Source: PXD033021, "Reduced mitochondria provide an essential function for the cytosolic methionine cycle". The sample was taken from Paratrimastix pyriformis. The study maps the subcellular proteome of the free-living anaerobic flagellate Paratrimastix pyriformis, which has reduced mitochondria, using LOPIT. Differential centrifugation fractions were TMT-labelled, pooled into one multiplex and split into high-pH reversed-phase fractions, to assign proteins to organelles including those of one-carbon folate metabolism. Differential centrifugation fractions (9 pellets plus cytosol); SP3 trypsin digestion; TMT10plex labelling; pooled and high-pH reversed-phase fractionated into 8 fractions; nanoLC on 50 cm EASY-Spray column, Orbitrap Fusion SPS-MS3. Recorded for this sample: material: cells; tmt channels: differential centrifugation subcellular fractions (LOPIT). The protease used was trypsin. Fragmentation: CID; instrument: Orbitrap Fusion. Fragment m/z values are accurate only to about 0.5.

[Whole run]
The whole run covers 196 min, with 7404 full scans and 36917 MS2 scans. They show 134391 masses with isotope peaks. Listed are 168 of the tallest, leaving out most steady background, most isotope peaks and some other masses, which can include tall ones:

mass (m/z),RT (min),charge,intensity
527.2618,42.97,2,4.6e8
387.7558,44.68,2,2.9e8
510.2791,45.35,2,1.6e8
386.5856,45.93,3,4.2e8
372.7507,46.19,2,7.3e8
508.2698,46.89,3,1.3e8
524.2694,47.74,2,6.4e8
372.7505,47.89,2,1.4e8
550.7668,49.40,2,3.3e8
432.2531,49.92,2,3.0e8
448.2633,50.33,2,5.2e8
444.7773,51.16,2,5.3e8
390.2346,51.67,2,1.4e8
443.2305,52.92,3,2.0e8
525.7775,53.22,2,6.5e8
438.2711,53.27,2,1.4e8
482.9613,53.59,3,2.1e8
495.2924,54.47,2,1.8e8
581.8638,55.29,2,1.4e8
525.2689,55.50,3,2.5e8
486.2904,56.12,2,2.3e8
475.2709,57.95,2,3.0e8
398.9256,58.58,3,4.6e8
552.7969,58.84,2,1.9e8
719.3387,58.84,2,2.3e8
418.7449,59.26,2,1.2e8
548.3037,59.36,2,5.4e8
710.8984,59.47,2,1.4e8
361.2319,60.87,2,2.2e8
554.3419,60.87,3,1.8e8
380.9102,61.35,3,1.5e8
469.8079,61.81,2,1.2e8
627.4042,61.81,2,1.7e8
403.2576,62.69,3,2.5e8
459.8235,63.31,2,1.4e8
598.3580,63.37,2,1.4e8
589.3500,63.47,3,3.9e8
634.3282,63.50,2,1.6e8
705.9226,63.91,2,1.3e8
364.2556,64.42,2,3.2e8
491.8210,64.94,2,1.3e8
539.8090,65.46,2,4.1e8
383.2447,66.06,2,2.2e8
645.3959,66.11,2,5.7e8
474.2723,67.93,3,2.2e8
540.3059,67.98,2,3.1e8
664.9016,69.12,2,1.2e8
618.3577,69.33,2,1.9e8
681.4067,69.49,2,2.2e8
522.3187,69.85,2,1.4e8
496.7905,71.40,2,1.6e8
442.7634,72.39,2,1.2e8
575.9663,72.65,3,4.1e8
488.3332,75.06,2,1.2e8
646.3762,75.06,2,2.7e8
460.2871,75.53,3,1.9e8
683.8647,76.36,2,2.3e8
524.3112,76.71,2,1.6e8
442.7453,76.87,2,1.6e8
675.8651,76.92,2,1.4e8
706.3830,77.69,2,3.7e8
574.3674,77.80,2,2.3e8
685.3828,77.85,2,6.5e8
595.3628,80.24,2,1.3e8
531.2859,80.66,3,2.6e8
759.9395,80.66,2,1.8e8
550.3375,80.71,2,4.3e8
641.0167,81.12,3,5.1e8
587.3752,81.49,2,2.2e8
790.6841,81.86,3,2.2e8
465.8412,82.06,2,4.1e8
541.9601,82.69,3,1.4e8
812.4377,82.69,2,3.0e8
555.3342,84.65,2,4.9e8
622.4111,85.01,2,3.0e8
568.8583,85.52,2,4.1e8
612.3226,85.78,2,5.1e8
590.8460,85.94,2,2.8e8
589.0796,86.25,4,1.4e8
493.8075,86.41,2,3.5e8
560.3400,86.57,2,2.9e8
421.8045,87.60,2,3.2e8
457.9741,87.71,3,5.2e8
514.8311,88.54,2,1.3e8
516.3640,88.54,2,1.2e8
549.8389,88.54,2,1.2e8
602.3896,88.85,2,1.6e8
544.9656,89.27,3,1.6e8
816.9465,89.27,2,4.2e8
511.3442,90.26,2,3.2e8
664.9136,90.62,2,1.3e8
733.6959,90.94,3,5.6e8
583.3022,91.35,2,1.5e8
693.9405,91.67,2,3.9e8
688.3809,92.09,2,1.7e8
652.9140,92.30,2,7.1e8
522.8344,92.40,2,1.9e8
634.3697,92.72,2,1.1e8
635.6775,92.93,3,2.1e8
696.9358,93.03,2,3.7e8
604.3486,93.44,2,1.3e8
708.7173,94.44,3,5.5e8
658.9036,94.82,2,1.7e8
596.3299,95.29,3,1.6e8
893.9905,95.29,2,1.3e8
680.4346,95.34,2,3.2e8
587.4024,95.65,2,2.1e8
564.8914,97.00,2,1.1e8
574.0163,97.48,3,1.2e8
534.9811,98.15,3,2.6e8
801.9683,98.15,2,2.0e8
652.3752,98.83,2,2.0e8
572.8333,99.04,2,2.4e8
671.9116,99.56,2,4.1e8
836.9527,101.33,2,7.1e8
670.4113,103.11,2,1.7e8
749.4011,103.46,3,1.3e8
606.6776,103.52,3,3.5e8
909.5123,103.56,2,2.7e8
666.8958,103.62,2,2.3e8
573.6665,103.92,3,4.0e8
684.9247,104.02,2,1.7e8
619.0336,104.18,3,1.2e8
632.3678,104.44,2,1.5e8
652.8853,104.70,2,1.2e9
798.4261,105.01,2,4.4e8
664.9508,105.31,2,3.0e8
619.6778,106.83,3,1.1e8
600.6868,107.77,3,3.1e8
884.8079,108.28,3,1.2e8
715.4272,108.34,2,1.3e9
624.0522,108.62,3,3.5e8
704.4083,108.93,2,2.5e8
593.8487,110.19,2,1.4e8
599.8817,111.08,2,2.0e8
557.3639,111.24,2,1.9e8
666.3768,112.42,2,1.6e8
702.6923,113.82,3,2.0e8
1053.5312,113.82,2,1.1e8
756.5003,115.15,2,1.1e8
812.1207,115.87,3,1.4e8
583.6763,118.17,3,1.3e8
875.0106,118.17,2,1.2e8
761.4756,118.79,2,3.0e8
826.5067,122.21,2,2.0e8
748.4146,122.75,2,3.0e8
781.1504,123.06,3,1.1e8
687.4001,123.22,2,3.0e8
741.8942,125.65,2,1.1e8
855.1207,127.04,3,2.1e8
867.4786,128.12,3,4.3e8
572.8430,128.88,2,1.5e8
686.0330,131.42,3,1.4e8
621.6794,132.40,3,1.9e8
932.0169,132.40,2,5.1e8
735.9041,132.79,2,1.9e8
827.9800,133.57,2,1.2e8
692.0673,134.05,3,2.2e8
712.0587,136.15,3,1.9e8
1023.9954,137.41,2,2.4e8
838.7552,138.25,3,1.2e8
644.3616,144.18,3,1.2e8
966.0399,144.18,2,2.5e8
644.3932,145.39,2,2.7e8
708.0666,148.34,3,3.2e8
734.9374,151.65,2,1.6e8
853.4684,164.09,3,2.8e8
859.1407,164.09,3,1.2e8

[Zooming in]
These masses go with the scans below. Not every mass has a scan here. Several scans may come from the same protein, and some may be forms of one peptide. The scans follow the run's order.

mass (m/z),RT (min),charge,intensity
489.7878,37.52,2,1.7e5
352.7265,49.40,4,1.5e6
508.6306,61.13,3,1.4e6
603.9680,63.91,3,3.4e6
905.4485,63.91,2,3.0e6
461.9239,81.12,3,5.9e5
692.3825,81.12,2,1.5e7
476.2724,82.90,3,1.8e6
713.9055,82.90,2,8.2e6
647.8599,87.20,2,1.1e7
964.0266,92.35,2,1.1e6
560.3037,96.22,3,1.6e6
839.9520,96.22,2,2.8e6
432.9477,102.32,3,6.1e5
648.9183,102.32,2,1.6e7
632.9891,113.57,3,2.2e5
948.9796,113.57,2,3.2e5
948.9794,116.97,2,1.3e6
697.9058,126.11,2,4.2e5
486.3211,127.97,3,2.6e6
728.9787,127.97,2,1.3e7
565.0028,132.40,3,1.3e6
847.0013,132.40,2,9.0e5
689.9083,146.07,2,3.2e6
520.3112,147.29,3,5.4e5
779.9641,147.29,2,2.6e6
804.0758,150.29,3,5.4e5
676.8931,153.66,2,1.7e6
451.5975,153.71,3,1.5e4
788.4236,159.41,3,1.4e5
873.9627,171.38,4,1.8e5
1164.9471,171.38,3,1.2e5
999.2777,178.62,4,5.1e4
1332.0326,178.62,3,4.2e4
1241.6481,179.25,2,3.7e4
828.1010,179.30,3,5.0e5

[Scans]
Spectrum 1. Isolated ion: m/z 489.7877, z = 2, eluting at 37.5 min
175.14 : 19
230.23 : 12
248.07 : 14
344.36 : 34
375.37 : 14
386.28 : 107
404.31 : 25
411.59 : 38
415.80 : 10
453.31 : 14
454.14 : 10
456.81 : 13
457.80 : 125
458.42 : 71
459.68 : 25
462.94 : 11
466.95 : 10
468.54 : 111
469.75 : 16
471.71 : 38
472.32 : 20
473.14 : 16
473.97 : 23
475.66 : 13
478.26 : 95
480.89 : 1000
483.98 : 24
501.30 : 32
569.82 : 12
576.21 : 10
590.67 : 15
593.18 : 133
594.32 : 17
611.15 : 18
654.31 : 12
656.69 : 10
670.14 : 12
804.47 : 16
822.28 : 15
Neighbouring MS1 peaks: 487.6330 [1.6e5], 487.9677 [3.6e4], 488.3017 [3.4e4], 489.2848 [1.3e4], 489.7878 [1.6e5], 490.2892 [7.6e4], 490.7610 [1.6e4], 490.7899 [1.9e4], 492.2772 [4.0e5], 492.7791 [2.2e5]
ID: unassigned

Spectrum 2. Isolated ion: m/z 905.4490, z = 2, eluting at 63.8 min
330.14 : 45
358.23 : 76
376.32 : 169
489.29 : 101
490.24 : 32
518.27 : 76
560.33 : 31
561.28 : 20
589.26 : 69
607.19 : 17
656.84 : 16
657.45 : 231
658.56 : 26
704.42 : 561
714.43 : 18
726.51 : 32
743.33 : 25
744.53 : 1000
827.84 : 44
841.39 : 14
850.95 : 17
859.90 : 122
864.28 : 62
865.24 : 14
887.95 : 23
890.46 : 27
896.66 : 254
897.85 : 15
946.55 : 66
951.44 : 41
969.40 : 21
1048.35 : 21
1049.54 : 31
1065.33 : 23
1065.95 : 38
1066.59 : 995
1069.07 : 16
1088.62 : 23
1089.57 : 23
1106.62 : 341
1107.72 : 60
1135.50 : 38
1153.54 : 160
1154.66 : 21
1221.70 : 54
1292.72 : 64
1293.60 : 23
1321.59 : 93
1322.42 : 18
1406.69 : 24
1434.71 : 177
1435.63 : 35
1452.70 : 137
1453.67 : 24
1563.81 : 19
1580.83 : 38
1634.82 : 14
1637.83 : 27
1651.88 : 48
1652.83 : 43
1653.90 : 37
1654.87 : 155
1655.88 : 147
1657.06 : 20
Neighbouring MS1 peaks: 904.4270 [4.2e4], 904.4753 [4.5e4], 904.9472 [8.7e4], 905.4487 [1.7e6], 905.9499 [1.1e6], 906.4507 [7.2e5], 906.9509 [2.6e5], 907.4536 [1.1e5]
ID: [+229.1629]-QC[+57.0215]ADC[+57.0215]SDSPALK[+229.1629] 99%
Peak annotations: 330.14 a1; 358.23 b1; 376.32 y1; 489.29 y2; 518.27 b2; 560.33 y3; 589.26 b3; 657.45 y4; 658.56 y4 isotope; 704.42 b4; 726.51 y5-H2O; 744.53 y5; 864.28 b5; 865.24 b5 isotope; 896.66 precursor-H2O++; 946.55 y7; 951.44 b6; 1048.35 b7-H2O; 1049.54 b7-NH3; 1066.59 b7; 1088.62 y8-H2O; 1089.57 y8-NH3; 1106.62 y8; 1107.72 y8 isotope; 1135.50 b8-H2O; 1153.54 b8; 1154.66 b8 isotope; 1221.70 y9; 1292.72 y10; 1321.59 b10; 1322.42 b10 isotope; 1406.69 a11; 1434.71 b11; 1452.70 y11; 1453.67 y11 isotope

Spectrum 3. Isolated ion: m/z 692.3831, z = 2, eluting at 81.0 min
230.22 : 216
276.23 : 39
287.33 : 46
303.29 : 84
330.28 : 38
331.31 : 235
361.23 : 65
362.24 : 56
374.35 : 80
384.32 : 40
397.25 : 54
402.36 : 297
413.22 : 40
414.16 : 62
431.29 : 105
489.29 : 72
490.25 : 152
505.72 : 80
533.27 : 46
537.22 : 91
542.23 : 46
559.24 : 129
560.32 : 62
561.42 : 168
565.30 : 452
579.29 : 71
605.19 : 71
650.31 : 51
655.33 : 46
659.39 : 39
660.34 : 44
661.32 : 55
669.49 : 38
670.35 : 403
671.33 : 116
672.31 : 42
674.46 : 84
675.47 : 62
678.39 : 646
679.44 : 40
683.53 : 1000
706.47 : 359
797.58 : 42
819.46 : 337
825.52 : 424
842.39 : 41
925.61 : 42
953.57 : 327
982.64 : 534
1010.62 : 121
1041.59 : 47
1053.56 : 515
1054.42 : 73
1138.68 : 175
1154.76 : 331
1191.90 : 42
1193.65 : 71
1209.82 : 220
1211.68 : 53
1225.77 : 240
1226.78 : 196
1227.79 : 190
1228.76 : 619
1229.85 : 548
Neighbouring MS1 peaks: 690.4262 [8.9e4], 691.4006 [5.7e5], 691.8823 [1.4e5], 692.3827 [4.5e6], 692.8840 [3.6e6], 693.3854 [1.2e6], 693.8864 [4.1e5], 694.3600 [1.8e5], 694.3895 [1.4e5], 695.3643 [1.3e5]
ID: [+229.1629]-TAYLFQGQAR 99%
Peak annotations: 303.29 a1; 331.31 b1; 384.32 b2-H2O; 402.36 b2; 413.22 y4-H2O; 431.29 y4; 542.23 y5-NH3; 559.24 y5; 560.32 y5 isotope; 565.30 b3; 678.39 b4; 679.44 b4 isotope; 683.53 precursor-H2O++; 706.47 y6; 797.58 a5; 819.46 y7; 825.52 b5; 925.61 a6; 953.57 b6; 982.64 y8; 1010.62 b7; 1053.56 y9; 1054.42 y9 isotope; 1138.68 b8; 1209.82 b9

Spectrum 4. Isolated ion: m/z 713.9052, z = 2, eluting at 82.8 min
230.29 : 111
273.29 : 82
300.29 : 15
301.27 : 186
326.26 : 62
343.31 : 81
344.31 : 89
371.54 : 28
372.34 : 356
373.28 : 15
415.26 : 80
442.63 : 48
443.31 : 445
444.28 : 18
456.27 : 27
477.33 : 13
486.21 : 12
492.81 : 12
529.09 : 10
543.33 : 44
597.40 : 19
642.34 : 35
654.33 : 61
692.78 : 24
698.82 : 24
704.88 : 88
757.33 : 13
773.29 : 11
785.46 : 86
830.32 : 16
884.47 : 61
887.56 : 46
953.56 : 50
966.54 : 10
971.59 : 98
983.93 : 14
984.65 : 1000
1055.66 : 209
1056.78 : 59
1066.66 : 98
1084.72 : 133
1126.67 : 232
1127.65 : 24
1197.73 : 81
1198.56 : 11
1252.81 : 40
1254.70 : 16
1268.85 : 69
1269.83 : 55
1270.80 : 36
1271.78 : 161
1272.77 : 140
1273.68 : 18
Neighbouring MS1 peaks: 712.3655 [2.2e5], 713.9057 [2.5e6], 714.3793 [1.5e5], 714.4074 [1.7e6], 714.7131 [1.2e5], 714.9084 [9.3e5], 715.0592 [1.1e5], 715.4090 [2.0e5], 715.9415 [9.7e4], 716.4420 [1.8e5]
ID: [+229.1629]-AAAPGGMVSIPAR 99%
Peak annotations: 273.29 a1; 301.27 b1; 326.26 y3-NH3; 343.31 y3; 344.31 a2; 372.34 b2; 373.28 b2 isotope; 415.26 a3; 443.31 b3; 444.28 b3 isotope; 456.27 y4; 543.33 y5; 597.40 b5; 642.34 y6; 654.33 b6; 704.88 precursor-H2O++; 785.46 b7; 884.47 b8; 887.56 y9; 953.56 b9-H2O; 966.54 y10-H2O; 971.59 b9; 984.65 y10; 1055.66 y11; 1056.78 y11 isotope; 1066.66 b10-H2O; 1084.72 b10; 1126.67 y12; 1127.65 y12 isotope; 1252.81 b12

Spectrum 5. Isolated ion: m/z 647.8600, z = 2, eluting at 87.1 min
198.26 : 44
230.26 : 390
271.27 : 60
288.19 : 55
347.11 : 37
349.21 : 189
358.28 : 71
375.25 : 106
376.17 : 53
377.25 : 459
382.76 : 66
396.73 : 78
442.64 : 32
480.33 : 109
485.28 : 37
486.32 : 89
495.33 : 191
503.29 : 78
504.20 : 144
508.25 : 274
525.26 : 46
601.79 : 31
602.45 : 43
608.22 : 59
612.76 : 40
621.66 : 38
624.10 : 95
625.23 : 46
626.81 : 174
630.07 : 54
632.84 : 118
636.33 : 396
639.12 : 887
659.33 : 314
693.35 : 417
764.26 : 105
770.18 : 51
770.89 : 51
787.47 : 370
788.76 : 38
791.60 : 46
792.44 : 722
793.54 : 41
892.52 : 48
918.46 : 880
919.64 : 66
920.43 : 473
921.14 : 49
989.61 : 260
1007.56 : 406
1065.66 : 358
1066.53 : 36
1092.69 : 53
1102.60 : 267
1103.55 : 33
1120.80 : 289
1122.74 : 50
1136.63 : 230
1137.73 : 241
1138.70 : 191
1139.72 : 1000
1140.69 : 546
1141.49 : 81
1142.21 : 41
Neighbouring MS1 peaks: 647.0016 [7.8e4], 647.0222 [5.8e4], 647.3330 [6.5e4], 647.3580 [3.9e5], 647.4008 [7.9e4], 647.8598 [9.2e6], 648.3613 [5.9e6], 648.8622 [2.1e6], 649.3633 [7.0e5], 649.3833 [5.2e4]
ID: [+229.1629]-FMQGVQSIR 99%
Peak annotations: 288.19 y2; 349.21 a1; 358.28 y3-NH3; 375.25 y3; 377.25 b1; 480.33 a2; 485.28 y4-H2O; 486.32 y4-NH3; 503.29 y4; 508.25 b2; 602.45 y5; 636.33 b3; 639.12 precursor-H2O++; 659.33 y6; 693.35 b4; 787.47 y7; 792.44 b5; 793.54 b5 isotope; 892.52 a6; 918.46 y8; 919.64 y8 isotope; 920.43 b6; 989.61 b7-H2O; 1007.56 b7; 1092.69 a8; 1102.60 b8-H2O

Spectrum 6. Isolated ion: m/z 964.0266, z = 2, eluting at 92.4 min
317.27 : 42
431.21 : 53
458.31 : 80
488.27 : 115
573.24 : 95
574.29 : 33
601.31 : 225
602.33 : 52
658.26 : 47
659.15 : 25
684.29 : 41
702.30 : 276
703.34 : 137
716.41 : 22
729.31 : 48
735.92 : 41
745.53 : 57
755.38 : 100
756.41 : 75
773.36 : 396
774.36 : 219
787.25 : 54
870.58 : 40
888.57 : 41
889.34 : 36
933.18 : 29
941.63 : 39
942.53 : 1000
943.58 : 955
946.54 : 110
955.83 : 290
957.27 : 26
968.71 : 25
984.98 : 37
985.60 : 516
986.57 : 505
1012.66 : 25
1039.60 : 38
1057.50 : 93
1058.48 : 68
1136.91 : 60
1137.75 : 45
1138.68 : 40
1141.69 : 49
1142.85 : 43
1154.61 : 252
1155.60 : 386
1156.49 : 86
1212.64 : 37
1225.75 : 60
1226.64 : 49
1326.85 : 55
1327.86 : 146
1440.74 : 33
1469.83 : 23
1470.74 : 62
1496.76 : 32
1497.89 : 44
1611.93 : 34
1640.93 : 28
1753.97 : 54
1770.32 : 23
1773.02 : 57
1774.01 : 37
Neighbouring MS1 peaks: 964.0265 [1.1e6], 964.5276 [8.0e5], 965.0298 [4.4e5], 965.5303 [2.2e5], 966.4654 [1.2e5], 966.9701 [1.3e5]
ID: [+229.1629]-SNGLTAPN[+0.9840]GVAQEAVIR 99%
Peak annotations: 317.27 b1; 431.21 b2; 458.31 y4; 488.27 b3; 573.24 a4; 601.31 b4; 602.33 b4 isotope; 684.29 b5-H2O; 702.30 b5; 703.34 b5 isotope; 745.53 a6; 755.38 b6-H2O; 773.36 b6; 774.36 b6 isotope; 870.58 b7; 942.53 y9; 955.83 precursor-NH3++; 985.60 b8; 1039.60 y10-H2O; 1057.50 y10; 1058.48 y10 isotope; 1141.69 b10; 1142.85 b10 isotope; 1154.61 y11; 1212.64 b11; 1225.75 y12; 1226.64 y12 isotope; 1469.83 b13; 1496.76 y15; 1611.93 a15

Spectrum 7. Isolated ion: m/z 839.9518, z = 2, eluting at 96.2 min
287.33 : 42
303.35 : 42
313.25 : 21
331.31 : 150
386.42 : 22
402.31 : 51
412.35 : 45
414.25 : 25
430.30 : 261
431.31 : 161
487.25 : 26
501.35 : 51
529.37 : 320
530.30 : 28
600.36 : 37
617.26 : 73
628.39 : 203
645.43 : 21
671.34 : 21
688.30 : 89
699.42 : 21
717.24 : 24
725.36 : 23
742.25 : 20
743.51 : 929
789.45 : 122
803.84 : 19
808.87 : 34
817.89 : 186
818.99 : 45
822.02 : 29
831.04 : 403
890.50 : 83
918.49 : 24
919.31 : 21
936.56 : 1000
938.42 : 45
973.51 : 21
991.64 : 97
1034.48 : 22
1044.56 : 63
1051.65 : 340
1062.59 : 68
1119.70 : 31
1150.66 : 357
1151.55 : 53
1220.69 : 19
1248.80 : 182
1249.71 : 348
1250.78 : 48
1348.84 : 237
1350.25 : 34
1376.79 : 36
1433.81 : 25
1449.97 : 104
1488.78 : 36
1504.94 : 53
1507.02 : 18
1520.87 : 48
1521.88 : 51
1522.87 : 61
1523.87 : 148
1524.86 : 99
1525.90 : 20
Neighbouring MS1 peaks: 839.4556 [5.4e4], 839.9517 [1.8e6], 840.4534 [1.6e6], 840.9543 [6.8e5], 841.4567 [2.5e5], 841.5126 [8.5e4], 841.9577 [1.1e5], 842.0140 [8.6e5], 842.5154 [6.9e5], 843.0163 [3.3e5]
ID: [+229.1629]-TVVVDFTAGEQGAR 99%
Peak annotations: 331.31 b1; 402.31 a2; 412.35 b2-H2O; 414.25 y4-NH3; 430.30 b2; 501.35 a3; 529.37 b3; 530.30 b3 isotope; 617.26 y6; 628.39 b4; 671.34 y7-NH3; 688.30 y7; 725.36 b5-H2O; 743.51 b5; 789.45 y8; 831.04 precursor-H2O++; 890.50 b6; 918.49 y9-H2O; 936.56 y9; 973.51 b7-H2O; 991.64 b7; 1034.48 y10-NH3; 1044.56 b8-H2O; 1051.65 y10; 1062.59 b8; 1119.70 b9; 1150.66 y11; 1151.55 y11 isotope; 1248.80 b10; 1249.71 y12; 1250.78 y12 isotope; 1348.84 y13; 1376.79 b11; 1433.81 b12; 1504.94 b13

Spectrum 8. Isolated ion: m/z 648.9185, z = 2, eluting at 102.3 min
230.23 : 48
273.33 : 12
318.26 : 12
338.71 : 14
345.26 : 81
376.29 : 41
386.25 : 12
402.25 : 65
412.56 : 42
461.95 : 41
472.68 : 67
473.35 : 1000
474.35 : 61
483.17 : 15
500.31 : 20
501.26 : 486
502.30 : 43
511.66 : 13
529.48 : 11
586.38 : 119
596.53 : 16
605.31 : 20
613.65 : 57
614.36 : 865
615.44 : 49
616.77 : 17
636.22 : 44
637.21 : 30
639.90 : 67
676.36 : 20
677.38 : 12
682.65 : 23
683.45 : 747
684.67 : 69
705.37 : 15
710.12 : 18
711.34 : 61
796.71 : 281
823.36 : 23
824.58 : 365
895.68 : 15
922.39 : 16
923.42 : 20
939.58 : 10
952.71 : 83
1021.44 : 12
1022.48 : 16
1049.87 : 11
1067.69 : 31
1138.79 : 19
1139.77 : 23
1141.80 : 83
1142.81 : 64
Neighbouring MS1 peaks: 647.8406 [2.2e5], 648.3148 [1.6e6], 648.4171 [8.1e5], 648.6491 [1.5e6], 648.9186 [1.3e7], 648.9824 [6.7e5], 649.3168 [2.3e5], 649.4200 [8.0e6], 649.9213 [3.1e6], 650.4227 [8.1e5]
ID: [+229.1629]-DGVIPIPK[+229.1629] 99%
Peak annotations: 345.26 b1; 376.29 y1; 402.25 b2; 473.35 y2 or a3; 501.26 b3; 502.30 b3 isotope; 586.38 y3; 614.36 b4; 615.44 b4 isotope; 639.90 precursor-H2O++; 683.45 y4; 711.34 b5; 796.71 y5; 824.58 b6; 952.71 y7

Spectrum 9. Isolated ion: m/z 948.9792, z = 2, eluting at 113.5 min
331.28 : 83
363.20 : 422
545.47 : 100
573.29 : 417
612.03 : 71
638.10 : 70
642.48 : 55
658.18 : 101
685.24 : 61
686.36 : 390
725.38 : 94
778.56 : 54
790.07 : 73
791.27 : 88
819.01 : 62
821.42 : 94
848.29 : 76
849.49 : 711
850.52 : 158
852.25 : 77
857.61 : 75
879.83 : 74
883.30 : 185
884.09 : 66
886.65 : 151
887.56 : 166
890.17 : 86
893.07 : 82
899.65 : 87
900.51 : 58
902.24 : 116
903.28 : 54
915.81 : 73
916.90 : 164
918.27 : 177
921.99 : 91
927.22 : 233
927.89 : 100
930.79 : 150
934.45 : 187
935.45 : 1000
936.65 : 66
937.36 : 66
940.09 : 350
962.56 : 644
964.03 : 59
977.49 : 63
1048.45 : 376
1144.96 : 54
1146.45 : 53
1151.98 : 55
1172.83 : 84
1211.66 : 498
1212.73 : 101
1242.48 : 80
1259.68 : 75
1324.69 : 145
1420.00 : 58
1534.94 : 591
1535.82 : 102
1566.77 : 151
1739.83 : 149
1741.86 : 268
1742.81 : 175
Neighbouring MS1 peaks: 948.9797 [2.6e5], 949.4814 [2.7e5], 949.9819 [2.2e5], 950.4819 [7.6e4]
ID: [+229.1629]-TGGQLYLPLSC[+57.0215]N[+0.9840]GMR 99%
Peak annotations: 331.28 b1; 363.20 y3; 545.47 a4; 573.29 b4; 686.36 b5; 725.38 y6; 821.42 a6 or y7-NH3; 849.49 b6; 850.52 b6 isotope; 935.45 y8; 940.09 precursor-H2O++; 962.56 b7; 1048.45 y9; 1172.83 b9; 1211.66 y10; 1212.73 y10 isotope; 1259.68 b10; 1324.69 y11; 1534.94 b12; 1535.82 b12 isotope; 1566.77 y14

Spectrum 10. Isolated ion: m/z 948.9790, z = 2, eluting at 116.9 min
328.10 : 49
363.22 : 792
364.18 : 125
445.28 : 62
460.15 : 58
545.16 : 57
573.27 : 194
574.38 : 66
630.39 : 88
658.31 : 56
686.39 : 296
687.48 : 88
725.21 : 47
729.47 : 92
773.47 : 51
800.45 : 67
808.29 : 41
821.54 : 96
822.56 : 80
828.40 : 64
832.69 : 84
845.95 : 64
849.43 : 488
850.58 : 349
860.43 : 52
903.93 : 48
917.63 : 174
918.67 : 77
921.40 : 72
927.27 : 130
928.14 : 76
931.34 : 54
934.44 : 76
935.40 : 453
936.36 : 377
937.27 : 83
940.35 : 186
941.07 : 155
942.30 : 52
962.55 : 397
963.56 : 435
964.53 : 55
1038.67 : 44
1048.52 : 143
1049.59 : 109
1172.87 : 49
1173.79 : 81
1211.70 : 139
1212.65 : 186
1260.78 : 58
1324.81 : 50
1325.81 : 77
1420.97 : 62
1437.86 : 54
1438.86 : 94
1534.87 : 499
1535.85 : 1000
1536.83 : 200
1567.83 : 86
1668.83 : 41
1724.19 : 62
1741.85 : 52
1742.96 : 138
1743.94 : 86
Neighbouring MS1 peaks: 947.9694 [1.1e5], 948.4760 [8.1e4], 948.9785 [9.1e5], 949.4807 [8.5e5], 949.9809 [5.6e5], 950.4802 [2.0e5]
Same precursor as scan 9, but 3 min later. The peaks in common include that scan's b7, b9, b12, y3, y6, y8, y9 and y10.
ID: [+229.1629]-TGGQLYLPLSC[+57.0215]N[+0.9840]GMR 98%
Peak annotations: 363.22 y3; 364.18 y3 isotope; 445.28 b3; 460.15 y4-H2O; 573.27 b4; 574.38 b4 isotope; 658.31 a5; 686.39 b5; 687.48 b5 isotope; 725.21 y6; 821.54 a6; 849.43 b6; 935.40 y8; 962.55 b7; 1048.52 y9; 1049.59 y9 isotope; 1172.87 b9; 1211.70 y10; 1534.87 b12

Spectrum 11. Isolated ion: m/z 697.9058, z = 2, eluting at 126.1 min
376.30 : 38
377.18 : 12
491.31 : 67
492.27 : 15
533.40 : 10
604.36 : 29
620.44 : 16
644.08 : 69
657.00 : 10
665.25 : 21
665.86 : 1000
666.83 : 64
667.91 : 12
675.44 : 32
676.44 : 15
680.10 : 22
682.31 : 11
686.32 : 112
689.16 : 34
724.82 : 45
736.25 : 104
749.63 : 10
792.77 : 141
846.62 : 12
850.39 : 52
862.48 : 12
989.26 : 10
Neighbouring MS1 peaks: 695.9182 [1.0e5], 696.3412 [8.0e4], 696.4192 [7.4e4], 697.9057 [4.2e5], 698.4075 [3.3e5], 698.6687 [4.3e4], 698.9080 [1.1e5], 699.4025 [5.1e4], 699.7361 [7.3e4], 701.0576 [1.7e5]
ID: [+229.1629]-FGVSLLNLM[+15.9949]R 90%
Peak annotations: 689.16 precursor-H2O++

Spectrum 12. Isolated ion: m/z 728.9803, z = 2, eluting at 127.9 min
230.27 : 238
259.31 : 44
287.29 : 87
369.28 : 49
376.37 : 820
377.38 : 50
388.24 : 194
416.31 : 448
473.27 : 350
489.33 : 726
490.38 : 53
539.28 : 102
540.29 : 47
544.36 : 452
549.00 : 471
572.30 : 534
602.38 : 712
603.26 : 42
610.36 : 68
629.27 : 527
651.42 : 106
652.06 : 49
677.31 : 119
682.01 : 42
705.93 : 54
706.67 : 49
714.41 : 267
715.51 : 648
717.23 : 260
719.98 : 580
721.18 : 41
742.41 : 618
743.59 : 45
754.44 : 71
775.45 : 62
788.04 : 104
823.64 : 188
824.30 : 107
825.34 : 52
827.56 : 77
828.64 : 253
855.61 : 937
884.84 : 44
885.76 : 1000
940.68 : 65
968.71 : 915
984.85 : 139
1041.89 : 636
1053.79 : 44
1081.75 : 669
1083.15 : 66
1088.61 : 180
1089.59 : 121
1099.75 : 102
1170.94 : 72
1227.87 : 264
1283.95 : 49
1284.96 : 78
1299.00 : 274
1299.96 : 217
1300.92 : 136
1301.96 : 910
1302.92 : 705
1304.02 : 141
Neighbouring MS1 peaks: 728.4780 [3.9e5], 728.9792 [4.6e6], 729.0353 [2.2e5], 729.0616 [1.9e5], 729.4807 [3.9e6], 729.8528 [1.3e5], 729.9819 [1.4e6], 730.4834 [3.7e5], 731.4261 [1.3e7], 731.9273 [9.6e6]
ID: [+229.1629]-GEGVGLLLLK[+229.1629] 99%
Peak annotations: 259.31 a1; 287.29 b1; 376.37 y1; 377.38 y1 isotope; 388.24 a2; 416.31 b2; 473.27 b3; 489.33 y2; 490.38 y2 isotope; 544.36 a4; 572.30 b4; 602.38 y3; 603.26 y3 isotope; 629.27 b5; 714.41 a6; 715.51 y4; 719.98 precursor-H2O++; 742.41 b6; 743.59 b6 isotope; 827.56 a7; 828.64 y5; 855.61 b7; 885.76 y6; 940.68 a8; 968.71 b8; 984.85 y7; 1041.89 y8; 1053.79 a9; 1081.75 b9; 1170.94 y9

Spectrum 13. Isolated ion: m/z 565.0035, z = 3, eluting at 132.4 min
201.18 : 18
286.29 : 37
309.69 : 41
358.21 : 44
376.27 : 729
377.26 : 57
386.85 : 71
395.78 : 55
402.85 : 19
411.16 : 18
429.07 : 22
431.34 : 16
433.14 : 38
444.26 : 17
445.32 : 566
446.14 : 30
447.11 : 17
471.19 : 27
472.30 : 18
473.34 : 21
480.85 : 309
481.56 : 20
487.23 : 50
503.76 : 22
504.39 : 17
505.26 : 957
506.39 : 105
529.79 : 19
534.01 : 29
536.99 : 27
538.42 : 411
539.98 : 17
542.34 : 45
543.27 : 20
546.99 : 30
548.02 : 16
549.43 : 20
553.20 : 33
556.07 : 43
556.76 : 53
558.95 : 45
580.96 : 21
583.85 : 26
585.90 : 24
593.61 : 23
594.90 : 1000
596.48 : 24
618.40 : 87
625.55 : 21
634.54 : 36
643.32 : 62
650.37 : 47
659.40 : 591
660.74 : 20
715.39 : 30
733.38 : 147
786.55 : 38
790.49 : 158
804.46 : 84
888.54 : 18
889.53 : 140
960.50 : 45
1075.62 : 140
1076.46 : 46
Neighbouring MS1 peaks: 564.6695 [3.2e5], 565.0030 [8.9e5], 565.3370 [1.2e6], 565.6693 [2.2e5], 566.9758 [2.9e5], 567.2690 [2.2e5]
ID: [+229.1629]-QLATFVADLEK[+229.1629] 99%
Peak annotations: 309.69 y3++; 358.21 b1; 376.27 y1; 377.26 y1 isotope; 386.85 b5-H2O++; 395.78 b5++; 445.32 b6++; 480.85 b7++; 487.23 y2-H2O; 505.26 y2; 506.39 y2 isotope; 538.42 b8++; 542.34 b3; 543.27 b3 isotope; 585.90 b9-H2O++; 594.90 b9++; 618.40 y3; 643.32 b4; 650.37 b10-H2O++; 659.40 b10++; 715.39 y4-H2O; 733.38 y4; 790.49 b5; 804.46 y5; 889.53 b6; 960.50 b7; 1075.62 b8; 1076.46 b8 isotope

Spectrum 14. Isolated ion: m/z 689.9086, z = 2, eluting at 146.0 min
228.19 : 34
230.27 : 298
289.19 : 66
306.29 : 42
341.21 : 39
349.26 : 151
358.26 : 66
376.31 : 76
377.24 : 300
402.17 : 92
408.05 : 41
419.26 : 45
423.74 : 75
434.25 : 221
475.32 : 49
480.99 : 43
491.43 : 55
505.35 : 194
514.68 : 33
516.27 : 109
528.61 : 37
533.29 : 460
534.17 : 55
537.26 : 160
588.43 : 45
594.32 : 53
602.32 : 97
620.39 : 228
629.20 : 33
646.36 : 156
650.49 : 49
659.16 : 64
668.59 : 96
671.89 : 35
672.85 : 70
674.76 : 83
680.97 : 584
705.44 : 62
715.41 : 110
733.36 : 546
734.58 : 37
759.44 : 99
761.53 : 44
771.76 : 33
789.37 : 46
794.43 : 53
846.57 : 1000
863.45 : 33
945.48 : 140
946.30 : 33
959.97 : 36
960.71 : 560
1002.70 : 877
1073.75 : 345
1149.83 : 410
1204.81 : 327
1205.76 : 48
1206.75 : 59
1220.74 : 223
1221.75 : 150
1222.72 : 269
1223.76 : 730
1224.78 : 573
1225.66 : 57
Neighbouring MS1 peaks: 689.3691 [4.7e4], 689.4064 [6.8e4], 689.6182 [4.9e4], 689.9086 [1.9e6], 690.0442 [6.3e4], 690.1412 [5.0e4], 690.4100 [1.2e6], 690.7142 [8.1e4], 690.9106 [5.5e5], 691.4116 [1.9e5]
ID: [+229.1629]-FGVSLLNLMR 99%
Peak annotations: 289.19 y2-NH3; 306.29 y2; 349.26 a1; 377.24 b1; 402.17 y3-NH3; 419.26 y3; 434.25 b2; 505.35 a3; 516.27 y4-NH3 or b3-NH3; 533.29 y4 or b3; 602.32 b4-H2O; 620.39 b4; 646.36 y5; 680.97 precursor-H2O++; 705.44 a5; 715.41 b5-H2O; 733.36 b5; 759.44 y6; 846.57 y7 or b6; 945.48 y8; 946.30 y8 isotope; 960.71 b7; 1002.70 y9; 1073.75 b8; 1204.81 b9; 1205.76 b9 isotope

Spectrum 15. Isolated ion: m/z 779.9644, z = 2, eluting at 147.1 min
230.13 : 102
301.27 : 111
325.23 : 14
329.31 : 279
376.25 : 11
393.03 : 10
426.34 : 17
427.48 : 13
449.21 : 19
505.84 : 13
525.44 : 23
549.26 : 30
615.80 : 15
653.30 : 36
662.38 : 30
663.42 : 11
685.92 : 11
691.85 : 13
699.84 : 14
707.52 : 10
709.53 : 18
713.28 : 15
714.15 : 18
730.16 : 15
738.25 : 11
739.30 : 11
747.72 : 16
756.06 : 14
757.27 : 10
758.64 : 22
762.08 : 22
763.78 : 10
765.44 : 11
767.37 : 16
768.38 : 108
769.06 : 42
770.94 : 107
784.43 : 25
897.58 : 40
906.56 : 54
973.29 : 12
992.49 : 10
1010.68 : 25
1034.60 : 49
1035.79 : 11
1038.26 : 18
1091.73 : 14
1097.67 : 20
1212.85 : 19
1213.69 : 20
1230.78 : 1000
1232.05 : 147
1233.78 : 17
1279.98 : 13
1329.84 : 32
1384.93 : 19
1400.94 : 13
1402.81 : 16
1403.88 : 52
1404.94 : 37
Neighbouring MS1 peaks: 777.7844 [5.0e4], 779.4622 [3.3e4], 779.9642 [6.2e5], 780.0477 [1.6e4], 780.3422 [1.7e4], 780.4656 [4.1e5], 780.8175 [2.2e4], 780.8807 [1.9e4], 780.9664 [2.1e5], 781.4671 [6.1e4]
ID: [+229.1629]-VPVQMILSSLSR 99%
Peak annotations: 301.27 a1; 329.31 b1; 525.44 b3; 549.26 y5; 653.30 b4; 662.38 y6; 663.42 y6 isotope; 770.94 precursor-H2O++; 784.43 b5; 897.58 b6; 906.56 y8; 1010.68 b7; 1034.60 y9; 1035.79 y9 isotope; 1213.69 y11-NH3; 1230.78 y11

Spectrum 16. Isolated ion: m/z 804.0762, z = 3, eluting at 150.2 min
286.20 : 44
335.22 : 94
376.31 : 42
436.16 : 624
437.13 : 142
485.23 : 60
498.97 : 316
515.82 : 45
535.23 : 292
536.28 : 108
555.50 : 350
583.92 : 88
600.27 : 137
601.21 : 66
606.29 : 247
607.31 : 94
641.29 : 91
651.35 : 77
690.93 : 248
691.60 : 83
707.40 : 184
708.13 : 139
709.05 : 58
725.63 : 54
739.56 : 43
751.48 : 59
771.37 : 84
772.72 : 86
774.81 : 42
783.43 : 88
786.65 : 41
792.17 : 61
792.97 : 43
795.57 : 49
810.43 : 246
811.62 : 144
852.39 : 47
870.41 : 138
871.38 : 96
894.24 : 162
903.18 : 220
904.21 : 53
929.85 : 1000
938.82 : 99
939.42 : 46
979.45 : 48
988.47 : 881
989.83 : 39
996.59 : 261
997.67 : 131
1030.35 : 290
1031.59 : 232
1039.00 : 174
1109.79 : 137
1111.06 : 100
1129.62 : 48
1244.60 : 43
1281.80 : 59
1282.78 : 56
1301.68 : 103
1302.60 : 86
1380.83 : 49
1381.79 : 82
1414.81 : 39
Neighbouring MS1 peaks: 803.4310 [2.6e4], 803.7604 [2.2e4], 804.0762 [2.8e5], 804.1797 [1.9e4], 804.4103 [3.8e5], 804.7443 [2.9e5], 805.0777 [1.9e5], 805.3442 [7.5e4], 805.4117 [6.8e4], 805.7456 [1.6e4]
ID: [+229.1629]-AALDPLWLGDVC[+57.0215]YTAVTC[+57.0215]R 99%
Peak annotations: 335.22 y2; 436.16 y3; 437.13 y3 isotope; 485.23 b3; 498.97 b7++; 515.82 y8++; 535.23 y4; 536.28 y4 isotope; 555.50 b8++; 583.92 b9++; 600.27 b4; 601.21 b4 isotope; 606.29 y5; 607.31 y5 isotope; 641.29 b10++; 651.35 y11++; 690.93 b11++; 707.40 y6; 708.13 y12++; 771.37 b12++; 810.43 b6; 811.62 b6 isotope; 870.41 y7; 871.38 y7 isotope; 894.24 b14-H2O++; 903.18 b14++; 929.85 b15-H2O++; 938.82 b15++; 988.47 b16++; 996.59 b7; 997.67 b7 isotope; 1030.35 y8; 1039.00 b17++; 1109.79 b8 or b18-H2O++; 1129.62 y9; 1244.60 y10; 1281.80 b10; 1282.78 b10 isotope; 1301.68 y11; 1302.60 y11 isotope; 1380.83 b11; 1414.81 y12

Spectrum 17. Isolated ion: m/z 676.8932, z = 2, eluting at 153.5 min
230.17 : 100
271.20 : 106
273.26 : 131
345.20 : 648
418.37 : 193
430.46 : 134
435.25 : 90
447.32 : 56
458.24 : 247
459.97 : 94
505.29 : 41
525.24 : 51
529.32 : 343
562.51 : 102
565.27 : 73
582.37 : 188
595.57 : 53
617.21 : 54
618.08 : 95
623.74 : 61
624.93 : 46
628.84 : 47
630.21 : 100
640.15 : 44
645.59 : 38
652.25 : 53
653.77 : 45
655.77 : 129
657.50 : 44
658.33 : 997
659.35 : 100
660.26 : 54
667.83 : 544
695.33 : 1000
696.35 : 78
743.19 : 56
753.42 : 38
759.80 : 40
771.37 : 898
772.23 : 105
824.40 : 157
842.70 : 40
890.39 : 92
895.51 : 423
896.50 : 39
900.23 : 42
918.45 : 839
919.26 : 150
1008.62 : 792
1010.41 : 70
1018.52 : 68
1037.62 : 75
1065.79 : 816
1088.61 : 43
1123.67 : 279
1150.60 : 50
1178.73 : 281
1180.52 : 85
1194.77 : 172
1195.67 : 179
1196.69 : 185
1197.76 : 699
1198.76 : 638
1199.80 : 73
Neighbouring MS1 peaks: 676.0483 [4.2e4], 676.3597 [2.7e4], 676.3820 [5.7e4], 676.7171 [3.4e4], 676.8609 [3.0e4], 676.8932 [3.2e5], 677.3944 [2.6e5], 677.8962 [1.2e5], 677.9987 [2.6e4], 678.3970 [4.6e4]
ID: [+229.1629]-DLAELFFIR 99%
Peak annotations: 271.20 y2-NH3; 345.20 b1; 435.25 y3; 458.24 b2; 529.32 b3; 565.27 y4-NH3; 582.37 y4; 658.33 b4; 659.35 b4 isotope; 667.83 precursor-H2O++; 695.33 y5; 696.35 y5 isotope; 753.42 b5-H2O; 771.37 b5; 772.23 b5 isotope; 824.40 y6; 895.51 y7; 896.50 y7 isotope; 918.45 b6; 919.26 b6 isotope; 1008.62 y8; 1037.62 a7; 1150.60 a8; 1178.73 b8

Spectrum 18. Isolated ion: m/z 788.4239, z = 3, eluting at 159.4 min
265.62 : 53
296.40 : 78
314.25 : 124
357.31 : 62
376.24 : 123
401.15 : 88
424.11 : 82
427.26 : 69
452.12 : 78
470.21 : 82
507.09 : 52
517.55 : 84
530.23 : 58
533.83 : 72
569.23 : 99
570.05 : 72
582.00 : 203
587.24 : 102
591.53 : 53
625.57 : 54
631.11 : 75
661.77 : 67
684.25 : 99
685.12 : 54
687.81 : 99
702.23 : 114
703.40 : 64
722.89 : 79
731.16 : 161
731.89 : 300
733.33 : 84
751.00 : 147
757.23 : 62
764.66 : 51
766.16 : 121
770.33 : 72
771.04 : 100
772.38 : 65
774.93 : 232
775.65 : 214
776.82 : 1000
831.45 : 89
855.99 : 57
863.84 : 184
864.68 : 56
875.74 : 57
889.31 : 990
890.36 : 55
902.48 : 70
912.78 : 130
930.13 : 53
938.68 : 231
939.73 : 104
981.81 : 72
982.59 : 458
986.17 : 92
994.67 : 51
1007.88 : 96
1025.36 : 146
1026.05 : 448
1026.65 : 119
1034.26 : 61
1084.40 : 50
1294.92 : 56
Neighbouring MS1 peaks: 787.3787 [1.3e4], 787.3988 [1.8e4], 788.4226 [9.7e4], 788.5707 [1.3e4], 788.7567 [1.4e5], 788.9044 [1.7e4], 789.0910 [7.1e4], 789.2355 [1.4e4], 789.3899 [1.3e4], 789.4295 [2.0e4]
ID: [+42.0106]-ASLSSVDLSSLVESVADREK[+229.1629] 99%
Peak annotations: 314.25 b3; 376.24 y1; 401.15 b4; 470.21 b5-H2O; 517.55 y7++; 569.23 b6-H2O; 582.00 y8++; 587.24 b6; 684.25 b7-H2O or y17+++; 687.81 y10++; 702.23 b7; 703.40 b7 isotope; 731.89 y11++; 751.00 y19+++; 774.93 y12++; 776.82 y4; 831.45 y13++; 889.31 y14++; 902.48 b9; 938.68 y15++; 994.67 b19++; 1026.05 y17++

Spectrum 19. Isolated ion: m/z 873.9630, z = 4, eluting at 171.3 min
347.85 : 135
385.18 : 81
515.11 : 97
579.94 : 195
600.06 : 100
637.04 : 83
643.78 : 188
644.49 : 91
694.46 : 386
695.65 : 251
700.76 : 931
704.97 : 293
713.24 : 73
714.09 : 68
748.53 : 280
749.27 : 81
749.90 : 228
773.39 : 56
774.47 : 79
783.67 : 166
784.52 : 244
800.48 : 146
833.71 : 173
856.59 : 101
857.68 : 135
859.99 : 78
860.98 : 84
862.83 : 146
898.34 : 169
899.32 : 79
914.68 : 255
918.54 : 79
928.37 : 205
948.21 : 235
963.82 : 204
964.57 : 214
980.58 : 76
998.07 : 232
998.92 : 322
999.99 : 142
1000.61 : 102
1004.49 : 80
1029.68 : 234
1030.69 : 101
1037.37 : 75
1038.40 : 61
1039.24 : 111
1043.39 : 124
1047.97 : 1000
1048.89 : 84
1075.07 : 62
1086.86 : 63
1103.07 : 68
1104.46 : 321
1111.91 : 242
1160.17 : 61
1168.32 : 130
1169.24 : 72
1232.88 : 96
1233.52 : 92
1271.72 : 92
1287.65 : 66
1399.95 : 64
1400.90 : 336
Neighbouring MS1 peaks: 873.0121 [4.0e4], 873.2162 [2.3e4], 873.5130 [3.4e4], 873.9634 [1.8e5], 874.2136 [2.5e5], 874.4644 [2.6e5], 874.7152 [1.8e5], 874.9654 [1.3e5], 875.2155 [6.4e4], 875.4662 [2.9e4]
ID: [+229.1629]-GPESLGQMEQIVTDLVASHPYESTPLVLPR 99%
Peak annotations: 347.85 y6++; 385.18 y3; 694.46 y6; 704.97 y12++; 713.24 b5; 748.53 y13++; 833.71 y15++; 898.34 b7; 899.32 b7 isotope; 914.68 b15++; 998.07 y18++; 1029.68 b8; 1030.69 b8 isotope; 1037.37 y28+++; 1043.39 b18++; 1047.97 y19++; 1104.46 y20++; 1111.91 b19++; 1160.17 b20++; 1168.32 y21++; 1232.88 y22++ or b21-H2O++; 1271.72 y11

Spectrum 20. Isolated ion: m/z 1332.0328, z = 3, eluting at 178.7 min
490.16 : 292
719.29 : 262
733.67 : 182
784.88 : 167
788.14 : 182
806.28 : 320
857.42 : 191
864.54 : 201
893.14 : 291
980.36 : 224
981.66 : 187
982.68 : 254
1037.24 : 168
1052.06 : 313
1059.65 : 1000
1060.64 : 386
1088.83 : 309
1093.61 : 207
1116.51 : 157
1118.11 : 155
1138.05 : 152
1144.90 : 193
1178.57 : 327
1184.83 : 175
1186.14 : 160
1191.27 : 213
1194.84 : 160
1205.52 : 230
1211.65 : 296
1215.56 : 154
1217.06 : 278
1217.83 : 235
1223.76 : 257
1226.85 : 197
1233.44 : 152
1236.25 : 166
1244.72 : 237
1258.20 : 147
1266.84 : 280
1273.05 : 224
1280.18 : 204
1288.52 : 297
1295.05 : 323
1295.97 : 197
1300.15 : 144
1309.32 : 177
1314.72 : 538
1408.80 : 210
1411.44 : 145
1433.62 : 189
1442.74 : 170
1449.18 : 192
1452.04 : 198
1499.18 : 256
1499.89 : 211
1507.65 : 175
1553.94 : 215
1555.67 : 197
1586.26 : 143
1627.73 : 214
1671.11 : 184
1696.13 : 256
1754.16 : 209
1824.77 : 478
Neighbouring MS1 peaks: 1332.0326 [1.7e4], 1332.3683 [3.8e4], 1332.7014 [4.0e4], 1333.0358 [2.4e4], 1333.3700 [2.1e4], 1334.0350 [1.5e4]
ID: [+229.1629]-LFNMQPVPTNTLVINSDWALMANTLSSSTQNK[+229.1629] 90%
Peak annotations: 490.16 y2 or b2; 719.29 y4; 806.28 y5; 980.36 y7; 1059.65 b7; 1060.64 b7 isotope; 1093.61 y8; 1186.14 b19++; 1205.52 y20++; 1507.65 b25++; 1696.13 y29++

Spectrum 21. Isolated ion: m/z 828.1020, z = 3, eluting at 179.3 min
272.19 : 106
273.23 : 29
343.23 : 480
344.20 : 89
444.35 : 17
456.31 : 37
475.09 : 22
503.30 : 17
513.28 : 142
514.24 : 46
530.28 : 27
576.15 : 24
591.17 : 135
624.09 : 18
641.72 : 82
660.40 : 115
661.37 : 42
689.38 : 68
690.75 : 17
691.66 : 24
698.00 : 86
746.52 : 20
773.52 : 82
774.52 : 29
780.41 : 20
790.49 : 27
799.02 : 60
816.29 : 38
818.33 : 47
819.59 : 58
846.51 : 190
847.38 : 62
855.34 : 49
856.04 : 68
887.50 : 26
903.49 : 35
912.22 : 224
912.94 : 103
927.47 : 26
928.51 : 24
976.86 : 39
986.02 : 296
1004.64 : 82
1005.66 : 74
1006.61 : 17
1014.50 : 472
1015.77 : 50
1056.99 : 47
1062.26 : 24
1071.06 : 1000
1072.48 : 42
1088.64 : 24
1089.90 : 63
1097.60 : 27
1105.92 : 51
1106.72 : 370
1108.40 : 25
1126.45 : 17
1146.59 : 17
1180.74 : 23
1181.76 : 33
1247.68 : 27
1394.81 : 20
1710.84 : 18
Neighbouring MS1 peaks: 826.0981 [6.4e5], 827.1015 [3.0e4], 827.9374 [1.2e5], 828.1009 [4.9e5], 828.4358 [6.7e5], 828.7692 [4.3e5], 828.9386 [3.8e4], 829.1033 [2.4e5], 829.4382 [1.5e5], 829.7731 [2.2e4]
ID: [+229.1629]-SAGMLESVDQFDSLLFGIAPR 99%
Peak annotations: 272.19 y2; 343.23 y3; 456.31 y4; 513.28 y5; 514.24 y5 isotope; 660.40 y6; 689.38 b5; 698.00 b11++; 773.52 y7; 774.52 y7 isotope; 799.02 b13++; 818.33 b6; 846.51 b14-H2O++; 855.34 b14++; 887.50 b7-H2O; 912.22 b15++; 1004.64 b8; 1014.50 b17++; 1088.64 y10; 1247.68 b10; 1394.81 b11

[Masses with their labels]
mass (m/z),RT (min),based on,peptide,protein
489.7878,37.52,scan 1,unknown,-
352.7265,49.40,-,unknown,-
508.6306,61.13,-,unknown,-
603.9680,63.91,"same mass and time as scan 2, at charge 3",[+229.1629]-QC[+57.0215]ADC[+57.0215]SDSPALK[+229.1629],Narbonolide/10-deoxymethynolide synthase PikA1 (A0ABQ8U9J5)
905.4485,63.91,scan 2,[+229.1629]-QC[+57.0215]ADC[+57.0215]SDSPALK[+229.1629],Narbonolide/10-deoxymethynolide synthase PikA1 (A0ABQ8U9J5)
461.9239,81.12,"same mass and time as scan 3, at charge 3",[+229.1629]-TAYLFQGQAR,Narbonolide/10-deoxymethynolide synthase PikA1 (A0ABQ8U9J5)
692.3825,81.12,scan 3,[+229.1629]-TAYLFQGQAR,Narbonolide/10-deoxymethynolide synthase PikA1 (A0ABQ8U9J5)
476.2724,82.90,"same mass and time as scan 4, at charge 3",[+229.1629]-AAAPGGMVSIPAR,Narbonolide/10-deoxymethynolide synthase PikA1 (A0ABQ8U9J5)
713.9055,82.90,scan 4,[+229.1629]-AAAPGGMVSIPAR,Narbonolide/10-deoxymethynolide synthase PikA1 (A0ABQ8U9J5)
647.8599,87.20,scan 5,[+229.1629]-FMQGVQSIR,Narbonolide/10-deoxymethynolide synthase PikA1 (A0ABQ8U9J5)
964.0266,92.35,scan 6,[+229.1629]-SNGLTAPN[+0.9840]GVAQEAVIR,Narbonolide/10-deoxymethynolide synthase PikA1 (A0ABQ8U9J5)
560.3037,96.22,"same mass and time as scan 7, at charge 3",[+229.1629]-TVVVDFTAGEQGAR,Narbonolide/10-deoxymethynolide synthase PikA1 (A0ABQ8U9J5)
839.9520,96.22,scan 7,[+229.1629]-TVVVDFTAGEQGAR,Narbonolide/10-deoxymethynolide synthase PikA1 (A0ABQ8U9J5)
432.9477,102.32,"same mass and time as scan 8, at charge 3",[+229.1629]-DGVIPIPK[+229.1629],Narbonolide/10-deoxymethynolide synthase PikA1 (A0ABQ8U9J5)
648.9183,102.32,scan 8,[+229.1629]-DGVIPIPK[+229.1629],Narbonolide/10-deoxymethynolide synthase PikA1 (A0ABQ8U9J5)
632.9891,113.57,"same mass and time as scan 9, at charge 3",[+229.1629]-TGGQLYLPLSC[+57.0215]N[+0.9840]GMR,Narbonolide/10-deoxymethynolide synthase PikA1 (A0ABQ8U9J5)
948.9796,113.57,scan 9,[+229.1629]-TGGQLYLPLSC[+57.0215]N[+0.9840]GMR,Narbonolide/10-deoxymethynolide synthase PikA1 (A0ABQ8U9J5)
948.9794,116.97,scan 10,[+229.1629]-TGGQLYLPLSC[+57.0215]N[+0.9840]GMR,Narbonolide/10-deoxymethynolide synthase PikA1 (A0ABQ8U9J5)
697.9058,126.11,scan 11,[+229.1629]-FGVSLLNLM[+15.9949]R,Narbonolide/10-deoxymethynolide synthase PikA1 (A0ABQ8U9J5)
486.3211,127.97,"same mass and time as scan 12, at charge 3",[+229.1629]-GEGVGLLLLK[+229.1629],Narbonolide/10-deoxymethynolide synthase PikA1 (A0ABQ8U9J5)
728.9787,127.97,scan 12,[+229.1629]-GEGVGLLLLK[+229.1629],Narbonolide/10-deoxymethynolide synthase PikA1 (A0ABQ8U9J5)
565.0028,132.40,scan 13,[+229.1629]-QLATFVADLEK[+229.1629],Narbonolide/10-deoxymethynolide synthase PikA1 (A0ABQ8U9J5)
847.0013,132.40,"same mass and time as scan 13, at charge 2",[+229.1629]-QLATFVADLEK[+229.1629],Narbonolide/10-deoxymethynolide synthase PikA1 (A0ABQ8U9J5)
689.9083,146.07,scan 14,[+229.1629]-FGVSLLNLMR,Narbonolide/10-deoxymethynolide synthase PikA1 (A0ABQ8U9J5)
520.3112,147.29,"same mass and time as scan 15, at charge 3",[+229.1629]-VPVQMILSSLSR,Narbonolide/10-deoxymethynolide synthase PikA1 (A0ABQ8U9J5)
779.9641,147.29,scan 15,[+229.1629]-VPVQMILSSLSR,Narbonolide/10-deoxymethynolide synthase PikA1 (A0ABQ8U9J5)
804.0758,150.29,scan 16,[+229.1629]-AALDPLWLGDVC[+57.0215]YTAVTC[+57.0215]R,Narbonolide/10-deoxymethynolide synthase PikA1 (A0ABQ8U9J5)
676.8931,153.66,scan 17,[+229.1629]-DLAELFFIR,Narbonolide/10-deoxymethynolide synthase PikA1 (A0ABQ8U9J5)
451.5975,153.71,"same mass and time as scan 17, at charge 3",[+229.1629]-DLAELFFIR,Narbonolide/10-deoxymethynolide synthase PikA1 (A0ABQ8U9J5)
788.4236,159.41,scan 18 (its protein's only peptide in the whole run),[+42.0106]-ASLSSVDLSSLVESVADREK[+229.1629],Vacuolar protein sorting-associated protein 28 homolog (A0ABQ8UBK6) (rests on one peptide)
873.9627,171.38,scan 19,[+229.1629]-GPESLGQMEQIVTDLVASHPYESTPLVLPR,Narbonolide/10-deoxymethynolide synthase PikA1 (A0ABQ8U9J5)
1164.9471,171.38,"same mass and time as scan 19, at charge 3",[+229.1629]-GPESLGQMEQIVTDLVASHPYESTPLVLPR,Narbonolide/10-deoxymethynolide synthase PikA1 (A0ABQ8U9J5)
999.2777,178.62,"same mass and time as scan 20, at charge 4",[+229.1629]-LFNMQPVPTNTLVINSDWALMANTLSSSTQNK[+229.1629],Narbonolide/10-deoxymethynolide synthase PikA1 (A0ABQ8U9J5)
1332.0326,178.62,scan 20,[+229.1629]-LFNMQPVPTNTLVINSDWALMANTLSSSTQNK[+229.1629],Narbonolide/10-deoxymethynolide synthase PikA1 (A0ABQ8U9J5)
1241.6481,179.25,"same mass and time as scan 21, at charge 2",[+229.1629]-SAGMLESVDQFDSLLFGIAPR,Narbonolide/10-deoxymethynolide synthase PikA1 (A0ABQ8U9J5)
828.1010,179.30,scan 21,[+229.1629]-SAGMLESVDQFDSLLFGIAPR,Narbonolide/10-deoxymethynolide synthase PikA1 (A0ABQ8U9J5)

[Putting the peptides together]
- Scans 2, 3, 4, 5, 6, 7, 8, 9, 10, 11, 12, 13, 14, 15, 16, 17, 19, 20 and 21: 17 peptides of Narbonolide/10-deoxymethynolide synthase PikA1 (PAPYR_8948, A0ABQ8U9J5). These scans cover residues 13679-13686, 13709-13729, 13885-13894, 13921-13937, 14128-14146, 14166-14176, 14461-14469, 14657-14668, 14803-14817, 15378-15409, 15453-15465, 15715-15724, 15755-15764, 15769-15782, 15876-15884, 15972-16001 and 16059-16070 of its 17079 residues.